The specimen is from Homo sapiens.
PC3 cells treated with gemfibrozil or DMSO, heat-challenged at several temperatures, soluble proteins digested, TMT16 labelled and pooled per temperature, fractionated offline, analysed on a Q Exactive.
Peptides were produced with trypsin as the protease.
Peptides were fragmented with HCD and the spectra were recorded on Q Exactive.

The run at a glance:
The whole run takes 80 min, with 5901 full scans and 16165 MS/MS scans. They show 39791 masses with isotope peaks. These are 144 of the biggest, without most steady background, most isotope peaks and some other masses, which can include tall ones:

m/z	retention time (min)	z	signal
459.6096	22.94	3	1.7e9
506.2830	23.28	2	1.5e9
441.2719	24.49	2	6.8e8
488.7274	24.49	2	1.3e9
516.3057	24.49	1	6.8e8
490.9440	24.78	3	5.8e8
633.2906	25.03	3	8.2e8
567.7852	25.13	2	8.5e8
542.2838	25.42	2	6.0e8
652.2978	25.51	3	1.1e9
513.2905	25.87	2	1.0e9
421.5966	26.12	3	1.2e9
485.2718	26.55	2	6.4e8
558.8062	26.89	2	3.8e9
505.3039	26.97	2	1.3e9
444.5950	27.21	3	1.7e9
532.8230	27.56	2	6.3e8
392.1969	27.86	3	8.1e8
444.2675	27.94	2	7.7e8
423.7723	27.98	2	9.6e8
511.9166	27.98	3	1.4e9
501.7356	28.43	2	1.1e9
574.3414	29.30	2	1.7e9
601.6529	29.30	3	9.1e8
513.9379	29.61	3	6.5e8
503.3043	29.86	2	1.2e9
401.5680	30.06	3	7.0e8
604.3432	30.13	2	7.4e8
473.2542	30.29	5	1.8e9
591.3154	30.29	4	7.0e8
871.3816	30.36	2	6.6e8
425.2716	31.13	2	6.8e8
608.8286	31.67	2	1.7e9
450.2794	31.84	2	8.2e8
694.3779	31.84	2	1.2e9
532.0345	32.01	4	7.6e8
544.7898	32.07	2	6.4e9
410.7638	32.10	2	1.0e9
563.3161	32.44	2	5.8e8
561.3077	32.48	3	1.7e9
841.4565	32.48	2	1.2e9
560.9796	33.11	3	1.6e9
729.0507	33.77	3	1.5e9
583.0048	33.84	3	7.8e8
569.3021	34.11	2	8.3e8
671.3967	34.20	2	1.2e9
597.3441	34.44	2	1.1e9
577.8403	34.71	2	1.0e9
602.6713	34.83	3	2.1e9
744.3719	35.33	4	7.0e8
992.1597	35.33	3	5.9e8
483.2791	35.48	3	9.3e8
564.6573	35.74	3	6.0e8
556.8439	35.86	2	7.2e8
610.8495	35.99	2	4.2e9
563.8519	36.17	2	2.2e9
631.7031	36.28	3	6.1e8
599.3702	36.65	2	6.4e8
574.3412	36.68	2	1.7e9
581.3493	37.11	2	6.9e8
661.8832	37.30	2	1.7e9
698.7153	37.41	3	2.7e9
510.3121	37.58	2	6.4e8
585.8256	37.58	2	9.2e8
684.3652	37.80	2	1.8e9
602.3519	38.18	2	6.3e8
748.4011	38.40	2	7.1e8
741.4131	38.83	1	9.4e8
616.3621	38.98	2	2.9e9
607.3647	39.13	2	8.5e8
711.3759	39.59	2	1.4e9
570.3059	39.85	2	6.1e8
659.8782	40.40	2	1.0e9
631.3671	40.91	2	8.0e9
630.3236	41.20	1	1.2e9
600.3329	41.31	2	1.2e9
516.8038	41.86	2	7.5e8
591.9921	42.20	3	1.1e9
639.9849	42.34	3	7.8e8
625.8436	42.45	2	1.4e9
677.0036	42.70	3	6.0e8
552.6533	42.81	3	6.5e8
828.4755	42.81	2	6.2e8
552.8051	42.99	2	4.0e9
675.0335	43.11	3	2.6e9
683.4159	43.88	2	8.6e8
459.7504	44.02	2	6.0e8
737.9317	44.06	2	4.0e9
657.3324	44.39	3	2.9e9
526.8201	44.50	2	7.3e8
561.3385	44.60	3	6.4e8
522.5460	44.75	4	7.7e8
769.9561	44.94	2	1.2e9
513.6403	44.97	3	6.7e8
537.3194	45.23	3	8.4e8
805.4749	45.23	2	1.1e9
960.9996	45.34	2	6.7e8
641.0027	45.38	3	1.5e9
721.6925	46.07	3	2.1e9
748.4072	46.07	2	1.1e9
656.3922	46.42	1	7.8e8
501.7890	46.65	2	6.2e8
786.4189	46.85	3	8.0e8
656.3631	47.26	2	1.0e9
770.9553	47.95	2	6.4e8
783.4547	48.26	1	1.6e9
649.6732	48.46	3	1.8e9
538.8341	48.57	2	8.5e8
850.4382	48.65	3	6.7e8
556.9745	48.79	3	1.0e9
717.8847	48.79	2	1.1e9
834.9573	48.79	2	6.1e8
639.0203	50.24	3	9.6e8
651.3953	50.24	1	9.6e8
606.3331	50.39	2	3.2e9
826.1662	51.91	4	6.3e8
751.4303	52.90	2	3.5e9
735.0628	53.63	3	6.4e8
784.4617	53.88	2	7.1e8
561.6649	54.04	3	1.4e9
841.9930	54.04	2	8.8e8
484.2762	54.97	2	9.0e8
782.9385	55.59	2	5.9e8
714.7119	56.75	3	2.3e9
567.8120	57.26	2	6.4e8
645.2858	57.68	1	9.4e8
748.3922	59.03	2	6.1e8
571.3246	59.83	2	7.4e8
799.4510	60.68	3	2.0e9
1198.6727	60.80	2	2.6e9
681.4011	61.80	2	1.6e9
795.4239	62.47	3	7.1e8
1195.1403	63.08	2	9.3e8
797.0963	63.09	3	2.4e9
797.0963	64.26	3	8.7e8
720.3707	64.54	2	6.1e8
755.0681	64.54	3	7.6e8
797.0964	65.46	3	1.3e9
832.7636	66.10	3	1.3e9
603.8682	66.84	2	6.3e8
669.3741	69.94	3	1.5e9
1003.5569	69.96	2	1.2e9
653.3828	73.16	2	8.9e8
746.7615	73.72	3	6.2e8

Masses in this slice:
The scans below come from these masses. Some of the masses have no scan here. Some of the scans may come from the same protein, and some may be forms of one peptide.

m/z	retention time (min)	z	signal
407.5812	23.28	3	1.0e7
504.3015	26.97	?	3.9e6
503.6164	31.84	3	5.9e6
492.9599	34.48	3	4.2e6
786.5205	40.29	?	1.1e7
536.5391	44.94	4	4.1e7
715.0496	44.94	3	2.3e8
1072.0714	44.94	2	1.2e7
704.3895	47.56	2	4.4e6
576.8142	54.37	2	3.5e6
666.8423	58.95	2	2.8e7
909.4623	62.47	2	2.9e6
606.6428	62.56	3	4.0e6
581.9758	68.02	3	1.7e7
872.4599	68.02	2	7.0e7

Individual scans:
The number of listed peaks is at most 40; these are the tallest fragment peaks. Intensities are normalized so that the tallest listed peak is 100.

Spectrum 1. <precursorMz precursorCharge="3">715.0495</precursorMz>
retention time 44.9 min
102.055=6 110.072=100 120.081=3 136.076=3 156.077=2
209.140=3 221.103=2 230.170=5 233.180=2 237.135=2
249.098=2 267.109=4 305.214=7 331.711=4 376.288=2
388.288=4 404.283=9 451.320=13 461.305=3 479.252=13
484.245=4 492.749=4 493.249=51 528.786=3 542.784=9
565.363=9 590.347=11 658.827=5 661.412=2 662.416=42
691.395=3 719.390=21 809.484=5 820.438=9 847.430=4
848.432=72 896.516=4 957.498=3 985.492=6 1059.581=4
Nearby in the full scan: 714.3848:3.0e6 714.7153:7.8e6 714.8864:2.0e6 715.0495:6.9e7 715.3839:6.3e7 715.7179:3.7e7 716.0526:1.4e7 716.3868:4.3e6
Identified fragments:
* 451.320 = y1 +K[TMTpro]
* 565.363 = y2 +N
* 662.416 = y3 +P
* 331.711 = y3^2+
* 809.484 = y4 +F
* 896.516 = y5 +S
* 1059.581 = y6 +Y
* 404.283 = b1 +[TMTpro]-V
* 461.305 = b2 +G
* 590.347 = b3 +E
* 719.390 = b4 +E
* 848.432 = b5 +E
* 985.492 = b6 +H
* 493.249 = b6^2+
* 542.784 = b7^2+ +V
* 484.245 = b6-18^2+
* 658.827 = b9-18^2+
* 376.288 = a1
* 691.395 = a4
* 820.438 = a5
* 957.498 = a6
* 209.140 = internal HV-28
* 237.135 = internal HV
* 249.098 = internal EH-18
* 267.109 = internal EH
* 102.055 = immonium E
* 110.072 = immonium H
* 120.081 = immonium F
* 136.076 = immonium Y
* 305.214 = whole tag
Peptide candidates:
1. [TMTpro]-VGEEEHVYSFPNK[TMTpro]	0.99
Source protein: Paxillin (PXN, P49023)

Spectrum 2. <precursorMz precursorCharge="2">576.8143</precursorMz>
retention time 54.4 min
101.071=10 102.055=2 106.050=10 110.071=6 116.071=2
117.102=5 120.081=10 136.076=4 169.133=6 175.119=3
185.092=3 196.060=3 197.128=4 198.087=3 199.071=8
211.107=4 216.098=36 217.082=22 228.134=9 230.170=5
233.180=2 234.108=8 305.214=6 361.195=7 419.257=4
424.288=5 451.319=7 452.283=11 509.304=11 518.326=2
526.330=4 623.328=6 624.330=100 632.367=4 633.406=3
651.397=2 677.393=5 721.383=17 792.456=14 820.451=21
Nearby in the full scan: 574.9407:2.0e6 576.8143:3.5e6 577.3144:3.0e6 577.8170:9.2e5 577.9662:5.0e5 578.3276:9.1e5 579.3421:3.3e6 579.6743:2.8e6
Identified fragments:
* 106.050 = y1 +S
* 234.108 = y2 +Q
* 452.283 = b1 +[TMTpro]-F
* 509.304 = b2 +G
* 624.330 = b3 +D
* 721.383 = b4 +P
* 820.451 = b5 +V
* 216.098 = y2-18
* 217.082 = y2-17
* 424.288 = a1
* 792.456 = a5
* 169.133 = internal PV-28
* 197.128 = internal PV
* 228.134 = internal VQ
* 101.071 = immonium Q
* 120.081 = immonium F
* 305.214 = whole tag
Peptide candidates:
1. [TMTpro]-FGDPVVQS	0.99
Source protein: Heat shock 70 kDa protein 1A (HSPA1A, P0DMV8)

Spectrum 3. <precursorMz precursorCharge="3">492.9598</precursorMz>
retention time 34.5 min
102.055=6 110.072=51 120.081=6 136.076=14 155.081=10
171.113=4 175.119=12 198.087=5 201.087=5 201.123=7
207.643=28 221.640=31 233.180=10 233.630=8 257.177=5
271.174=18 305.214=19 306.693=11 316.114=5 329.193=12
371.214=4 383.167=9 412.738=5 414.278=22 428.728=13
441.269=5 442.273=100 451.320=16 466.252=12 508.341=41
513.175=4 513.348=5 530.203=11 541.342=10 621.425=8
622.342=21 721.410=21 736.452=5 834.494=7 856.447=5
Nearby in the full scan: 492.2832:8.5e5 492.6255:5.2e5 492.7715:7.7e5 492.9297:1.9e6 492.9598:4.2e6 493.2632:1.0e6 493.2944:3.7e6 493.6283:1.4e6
Identified fragments:
* 451.320 = y1 +K[TMTpro]
* 508.341 = y2 +G
* 621.425 = y3 +L
* 736.452 = y4 +D
* 442.273 = b1 +[TMTpro]-H
* 221.640 = b1^2+
* 541.342 = b2 +V
* 271.174 = b2^2+
* 306.693 = b3^2+ +A
* 371.214 = b4^2+ +E
* 856.447 = b5 +D
* 428.728 = b5^2+
* 414.278 = a1
* 513.348 = a2
* 171.113 = internal VA
* 201.087 = internal AE
* 316.114 = internal AED
* 102.055 = immonium E
* 110.072 = immonium H
* 305.214 = whole tag
Peptide candidates:
1. [TMTpro]-HVAEDLGK[TMTpro]	0.99
Source protein: Trifunctional enzyme subunit alpha, mitochondrial (HADHA, P40939)

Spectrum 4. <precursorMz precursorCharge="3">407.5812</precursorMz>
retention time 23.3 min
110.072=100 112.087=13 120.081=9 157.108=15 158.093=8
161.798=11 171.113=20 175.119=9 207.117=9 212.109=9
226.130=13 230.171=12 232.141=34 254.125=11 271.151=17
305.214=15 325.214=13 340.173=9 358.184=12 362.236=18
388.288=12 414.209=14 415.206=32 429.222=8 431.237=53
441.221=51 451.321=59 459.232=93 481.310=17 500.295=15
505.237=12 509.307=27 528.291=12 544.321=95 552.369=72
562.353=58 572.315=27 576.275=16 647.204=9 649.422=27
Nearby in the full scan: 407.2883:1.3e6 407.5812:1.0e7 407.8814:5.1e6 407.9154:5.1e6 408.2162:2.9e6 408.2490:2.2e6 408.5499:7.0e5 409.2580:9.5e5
Identified fragments:
* 451.321 = y1 +K[TMTpro]
* 552.369 = y2 +T
* 649.422 = y3 +P
* 325.214 = y3^2+
* 271.151 = b2 +RN
* 358.184 = b3 +S
* 459.232 = b4 +T
* 572.315 = b5 +I
* 254.125 = b2-17
* 340.173 = b3-18
* 441.221 = b4-18
* 431.237 = a4
* 544.321 = a5
* 112.087 = immonium R-17
* 305.214 = whole tag
Peptide candidates:
1. RNSTIPTK[TMTpro]	0.99
Source protein: Heat shock 70 kDa protein 1A (HSPA1A, P0DMV8) (or a close relative)

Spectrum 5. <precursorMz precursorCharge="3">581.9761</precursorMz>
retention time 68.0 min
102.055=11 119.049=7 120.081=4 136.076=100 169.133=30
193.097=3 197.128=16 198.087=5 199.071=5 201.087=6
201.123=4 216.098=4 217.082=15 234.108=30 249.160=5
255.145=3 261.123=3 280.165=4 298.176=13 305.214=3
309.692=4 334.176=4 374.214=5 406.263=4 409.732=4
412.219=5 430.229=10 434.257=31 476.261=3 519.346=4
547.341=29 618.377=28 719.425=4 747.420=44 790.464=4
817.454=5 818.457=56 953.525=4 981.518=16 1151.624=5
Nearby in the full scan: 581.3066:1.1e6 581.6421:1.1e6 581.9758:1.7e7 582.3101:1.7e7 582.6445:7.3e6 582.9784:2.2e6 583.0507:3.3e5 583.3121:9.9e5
Identified fragments:
* 234.108 = y2 +TN
* 430.229 = y4 +PV
* 434.257 = b1 +[TMTpro]-E
* 547.341 = b2 +I
* 618.377 = b3 +A
* 747.420 = b4 +E
* 818.457 = b5 +A
* 981.518 = b6 +Y
* 1151.624 = b8 +LG
* 216.098 = y2-18
* 217.082 = y2-17
* 412.219 = y4-18
* 406.263 = a1
* 519.346 = a2
* 719.425 = a4
* 790.464 = a5
* 953.525 = a6
* 169.133 = internal PV-28
* 197.128 = internal PV
* 201.087 = internal AE
* 201.123 = internal VT
* 261.123 = internal YP
* 280.165 = internal PVT-18
* 298.176 = internal PVT
* 334.176 = internal YLG
* 102.055 = immonium E
* 136.076 = immonium Y
* 305.214 = whole tag
Peptide candidates:
1. [TMTpro]-EIAEAYLGYPVTN	0.99
Source protein: Heat shock 70 kDa protein 1A (HSPA1A, P0DMV8)

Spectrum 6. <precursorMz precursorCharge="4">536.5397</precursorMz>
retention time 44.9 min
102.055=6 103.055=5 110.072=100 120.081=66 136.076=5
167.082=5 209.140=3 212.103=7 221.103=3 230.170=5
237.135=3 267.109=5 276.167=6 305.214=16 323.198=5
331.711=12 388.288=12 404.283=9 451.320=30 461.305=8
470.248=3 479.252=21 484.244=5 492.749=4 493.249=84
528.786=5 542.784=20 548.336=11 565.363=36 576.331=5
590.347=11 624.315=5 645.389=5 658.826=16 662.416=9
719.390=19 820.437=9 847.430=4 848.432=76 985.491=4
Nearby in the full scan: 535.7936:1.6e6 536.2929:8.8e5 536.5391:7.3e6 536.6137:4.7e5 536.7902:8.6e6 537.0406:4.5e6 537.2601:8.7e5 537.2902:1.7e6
The same neutral mass as scan 1, in a different charge state and at about the same time. The peaks in common include scan 1's b5, b6, b6^2+, b7^2+, y1, y2, y3 and y3^2+.
Identified fragments:
* 451.320 = y1 +K[TMTpro]
* 565.363 = y2 +N
* 662.416 = y3 +P
* 331.711 = y3^2+
* 404.283 = b1 +[TMTpro]-V
* 461.305 = b2 +G
* 590.347 = b3 +E
* 719.390 = b4 +E
* 848.432 = b5 +E
* 985.491 = b6 +H
* 493.249 = b6^2+
* 542.784 = b7^2+ +V
* 624.315 = b8^2+ +Y
* 548.336 = y2-17
* 645.389 = y3-17
* 323.198 = y3-17^2+
* 484.244 = b6-18^2+
* 658.826 = b9-18^2+
* 820.437 = a5
* 209.140 = internal HV-28
* 212.103 = internal PN
* 237.135 = internal HV
* 267.109 = internal EH
* 102.055 = immonium E
* 110.072 = immonium H
* 120.081 = immonium F
* 136.076 = immonium Y
* 305.214 = whole tag
Peptide candidates:
1. [TMTpro]-VGEEEHVYSFPNK[TMTpro]	0.99
Source protein: Paxillin (PXN, P49023)

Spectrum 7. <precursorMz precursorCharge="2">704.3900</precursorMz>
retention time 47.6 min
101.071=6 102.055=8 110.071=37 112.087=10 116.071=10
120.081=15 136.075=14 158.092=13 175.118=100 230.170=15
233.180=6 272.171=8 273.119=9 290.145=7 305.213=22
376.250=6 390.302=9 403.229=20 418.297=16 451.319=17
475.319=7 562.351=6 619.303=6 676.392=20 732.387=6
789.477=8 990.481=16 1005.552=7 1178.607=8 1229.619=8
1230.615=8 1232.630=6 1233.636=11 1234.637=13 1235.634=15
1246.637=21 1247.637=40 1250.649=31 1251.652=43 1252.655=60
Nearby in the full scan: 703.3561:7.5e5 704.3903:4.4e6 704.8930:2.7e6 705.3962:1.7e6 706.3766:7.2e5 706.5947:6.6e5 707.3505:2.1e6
Identified fragments:
* 175.118 = y1 +R
* 290.145 = y2 +D
* 403.229 = y3 +L
* 619.303 = y5 +SE
* 732.387 = y6 +L
* 990.481 = y9 +GSN
* 418.297 = b1 +[TMTpro]-L
* 475.319 = b2 +G
* 562.351 = b3 +S
* 676.392 = b4 +N
* 789.477 = b5 +L
* 1005.552 = b7 +SE
* 158.092 = y1-17
* 273.119 = y2-17
* 390.302 = a1
* 102.055 = immonium E
* 112.087 = immonium R-17
* 305.213 = whole tag
Peptide candidates:
1. [TMTpro]-LGSNLSELDR	0.99
Source protein: Paxillin (PXN, P49023)

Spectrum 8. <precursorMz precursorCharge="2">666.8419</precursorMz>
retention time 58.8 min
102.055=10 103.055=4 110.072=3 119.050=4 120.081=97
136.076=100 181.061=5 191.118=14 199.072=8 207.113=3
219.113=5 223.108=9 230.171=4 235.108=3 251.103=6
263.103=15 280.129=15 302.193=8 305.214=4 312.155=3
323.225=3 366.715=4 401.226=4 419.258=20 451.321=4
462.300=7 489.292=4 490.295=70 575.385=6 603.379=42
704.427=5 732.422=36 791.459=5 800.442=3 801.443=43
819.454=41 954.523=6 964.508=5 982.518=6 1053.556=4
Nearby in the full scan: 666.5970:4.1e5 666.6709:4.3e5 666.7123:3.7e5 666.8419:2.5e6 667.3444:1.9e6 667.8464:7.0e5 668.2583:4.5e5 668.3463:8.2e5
Identified fragments:
* 280.129 = y2 +FN
* 419.258 = b1 +[TMTpro]-N
* 490.295 = b2 +A
* 603.379 = b3 +L
* 732.422 = b4 +E
* 819.454 = b5 +S
* 982.518 = b6 +Y
* 1053.556 = b7 +A
* 263.103 = y2-17
* 801.443 = b5-18
* 964.508 = b6-18
* 462.300 = a2
* 575.385 = a3
* 704.427 = a4
* 791.459 = a5
* 954.523 = a6
* 191.118 = internal AF-28
* 207.113 = internal YA-28
* 219.113 = internal AF
* 223.108 = internal SY-28
* 235.108 = internal YA
* 251.103 = internal SY
* 102.055 = immonium E
* 120.081 = immonium F
* 136.076 = immonium Y
* 305.214 = whole tag
Peptide candidates:
1. [TMTpro]-NALESYAFN	0.99
Source protein: Heat shock 70 kDa protein 1A (HSPA1A, P0DMV8) (or a close relative)

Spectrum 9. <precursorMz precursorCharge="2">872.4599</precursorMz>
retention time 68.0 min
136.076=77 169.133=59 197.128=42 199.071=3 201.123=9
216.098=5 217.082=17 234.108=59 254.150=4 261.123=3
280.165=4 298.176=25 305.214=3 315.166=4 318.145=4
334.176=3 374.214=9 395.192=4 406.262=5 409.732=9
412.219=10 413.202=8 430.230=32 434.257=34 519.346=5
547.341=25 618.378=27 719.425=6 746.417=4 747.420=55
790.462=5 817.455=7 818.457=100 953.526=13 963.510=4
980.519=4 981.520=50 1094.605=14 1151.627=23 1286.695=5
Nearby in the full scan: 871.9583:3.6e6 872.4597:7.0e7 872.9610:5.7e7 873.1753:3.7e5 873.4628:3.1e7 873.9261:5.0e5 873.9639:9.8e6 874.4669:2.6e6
Same neutral mass as scan 5, at another charge and at about the same time. The peaks in common include that scan's b2, b3, b4, b5, b6, b8, y2 and y4.
Identified fragments:
* 234.108 = y2 +TN
* 430.230 = y4 +PV
* 434.257 = b1 +[TMTpro]-E
* 547.341 = b2 +I
* 618.378 = b3 +A
* 747.420 = b4 +E
* 818.457 = b5 +A
* 981.520 = b6 +Y
* 1094.605 = b7 +L
* 1151.627 = b8 +G
* 216.098 = y2-18
* 217.082 = y2-17
* 315.166 = y3-18
* 412.219 = y4-18
* 413.202 = y4-17
* 963.510 = b6-18
* 406.262 = a1
* 519.346 = a2
* 719.425 = a4
* 790.462 = a5
* 953.526 = a6
* 169.133 = internal PV-28
* 197.128 = internal PV
* 201.123 = internal VT
* 261.123 = internal YP
* 280.165 = internal PVT-18
* 298.176 = internal PVT
* 318.145 = internal GYP
* 334.176 = internal YLG
* 136.076 = immonium Y
* 305.214 = whole tag
Peptide candidates:
1. [TMTpro]-EIAEAYLGYPVTN	0.99
Source protein: Heat shock 70 kDa protein 1A (HSPA1A, P0DMV8)

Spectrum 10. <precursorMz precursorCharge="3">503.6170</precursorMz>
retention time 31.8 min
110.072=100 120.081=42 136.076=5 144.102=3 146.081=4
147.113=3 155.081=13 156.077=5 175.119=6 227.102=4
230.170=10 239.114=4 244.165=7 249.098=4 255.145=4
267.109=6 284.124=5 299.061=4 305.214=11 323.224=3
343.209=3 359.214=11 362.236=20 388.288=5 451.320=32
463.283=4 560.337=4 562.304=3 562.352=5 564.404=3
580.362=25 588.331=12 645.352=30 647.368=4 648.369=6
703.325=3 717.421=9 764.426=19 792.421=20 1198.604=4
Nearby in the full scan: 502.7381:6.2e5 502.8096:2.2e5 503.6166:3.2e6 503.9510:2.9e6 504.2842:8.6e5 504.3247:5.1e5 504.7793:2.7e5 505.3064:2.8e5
Identified fragments:
* 451.320 = y1 +K[TMTpro]
* 580.362 = y2 +E
* 717.421 = y3 +H
* 359.214 = y3^2+
* 362.236 = b1 +[TMTpro]-G
* 588.331 = b3 +PE
* 645.352 = b4 +G
* 792.421 = b5 +F
* 562.352 = y2-18
* 560.337 = a3
* 764.426 = a5
* 227.102 = internal PE
* 239.114 = internal HE-28
* 249.098 = internal HE-18
* 267.109 = internal HE
* 284.124 = internal PEG
* 110.072 = immonium H
* 120.081 = immonium F
* 305.214 = whole tag
Peptide candidates:
1. [TMTpro]-GPEGFHEK[TMTpro]	0.99
Source protein: Paxillin (PXN, P49023)

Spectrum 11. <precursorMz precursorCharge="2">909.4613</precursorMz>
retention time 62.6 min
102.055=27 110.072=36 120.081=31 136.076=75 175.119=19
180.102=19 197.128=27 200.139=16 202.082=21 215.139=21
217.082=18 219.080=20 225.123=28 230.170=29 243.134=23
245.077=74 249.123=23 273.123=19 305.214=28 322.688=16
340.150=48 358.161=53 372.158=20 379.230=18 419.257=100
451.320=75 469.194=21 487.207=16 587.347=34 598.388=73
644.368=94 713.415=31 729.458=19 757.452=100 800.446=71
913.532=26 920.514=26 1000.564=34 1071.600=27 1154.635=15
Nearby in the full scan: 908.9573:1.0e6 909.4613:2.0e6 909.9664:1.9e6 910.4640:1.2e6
Identified fragments:
* 451.320 = y1 +K[TMTpro]
* 598.388 = y2 +F
* 713.415 = y3 +D
* 800.446 = y4 +S
* 913.532 = y5 +L
* 1000.564 = y6 +S
* 1071.600 = y7 +A
* 243.134 = b2 +EL
* 358.161 = b3 +D
* 487.207 = b4 +E
* 1154.635 = y8-64
* 225.123 = b2-18
* 340.150 = b3-18
* 469.194 = b4-18
* 102.055 = a1
* 215.139 = a2
* 217.082 = internal DE-28
* 219.080 = internal M[Oxidation]A
* 245.077 = internal DE
* 120.081 = immonium F
* 305.214 = whole tag
Peptide candidates:
1. ELDELM[Oxidation]ASLSDFK[TMTpro]	0.99
Source protein: Paxillin (PXN, P49023)

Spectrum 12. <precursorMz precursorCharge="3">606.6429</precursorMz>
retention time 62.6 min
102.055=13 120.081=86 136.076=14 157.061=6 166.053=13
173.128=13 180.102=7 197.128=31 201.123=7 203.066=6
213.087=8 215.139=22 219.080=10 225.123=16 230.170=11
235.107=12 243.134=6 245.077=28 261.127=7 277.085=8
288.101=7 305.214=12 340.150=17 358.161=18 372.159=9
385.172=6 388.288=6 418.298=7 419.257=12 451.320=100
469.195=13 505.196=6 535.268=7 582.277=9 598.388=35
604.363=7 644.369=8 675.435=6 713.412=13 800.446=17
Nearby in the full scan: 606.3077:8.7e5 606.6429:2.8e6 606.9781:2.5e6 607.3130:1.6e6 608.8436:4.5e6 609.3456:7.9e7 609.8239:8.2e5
Same neutral mass as scan 11, in a different charge state and at about the same time. Shared peaks include that scan's b2, b3, y1, y2, y3 and y4.
Identified fragments:
* 451.320 = y1 +K[TMTpro]
* 598.388 = y2 +F
* 713.412 = y3 +D
* 800.446 = y4 +S
* 243.134 = b2 +EL
* 358.161 = b3 +D
* 225.123 = b2-18
* 340.150 = b3-18
* 469.195 = b4-18
* 582.277 = b5-18
* 102.055 = a1
* 215.139 = a2
* 173.128 = internal SL-28
* 201.123 = internal SL
* 203.066 = internal SD
* 219.080 = internal M[Oxidation]A
* 245.077 = internal DE
* 261.127 = internal LM[Oxidation]
* 505.196 = internal DELM[Oxidation]
* 120.081 = immonium F
* 305.214 = whole tag
Peptide candidates:
1. ELDELM[Oxidation]ASLSDFK[TMTpro]	0.99
Source protein: Paxillin (PXN, P49023)

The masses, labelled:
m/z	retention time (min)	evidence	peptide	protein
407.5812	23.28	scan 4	RNSTIPTK[TMTpro]	HSPA1A (or a close relative)
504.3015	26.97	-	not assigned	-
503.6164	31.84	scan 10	[TMTpro]-GPEGFHEK[TMTpro]	PXN
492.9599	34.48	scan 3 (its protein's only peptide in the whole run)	[TMTpro]-HVAEDLGK[TMTpro]	HADHA (rests on one peptide)
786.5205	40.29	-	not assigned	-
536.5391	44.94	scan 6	[TMTpro]-VGEEEHVYSFPNK[TMTpro]	PXN
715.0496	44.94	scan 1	[TMTpro]-VGEEEHVYSFPNK[TMTpro]	PXN
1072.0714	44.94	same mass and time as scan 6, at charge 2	[TMTpro]-VGEEEHVYSFPNK[TMTpro]	PXN
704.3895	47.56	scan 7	[TMTpro]-LGSNLSELDR	PXN
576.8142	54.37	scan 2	[TMTpro]-FGDPVVQS	HSPA1A
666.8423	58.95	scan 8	[TMTpro]-NALESYAFN	HSPA1A (or a close relative)
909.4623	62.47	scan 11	ELDELM[Oxidation]ASLSDFK[TMTpro]	PXN
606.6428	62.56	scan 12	ELDELM[Oxidation]ASLSDFK[TMTpro]	PXN
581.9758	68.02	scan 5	[TMTpro]-EIAEAYLGYPVTN	HSPA1A
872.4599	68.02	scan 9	[TMTpro]-EIAEAYLGYPVTN	HSPA1A

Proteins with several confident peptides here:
- Scans 1, 6, 7, 10, 11 and 12: 4 peptides of Paxillin (PXN, P49023). These scans cover residues 111-123, 138-147, 265-277 and 451-458 of its 591 residues.
- Scans 2, 4, 5, 8 and 9: 4 peptides of Heat shock 70 kDa protein 1A (HSPA1A, P0DMV8). These scans cover residues 78-85, 129-141, 416-423 and 540-548 of its 641 residues. 2 of the peptides could also come from a close relative.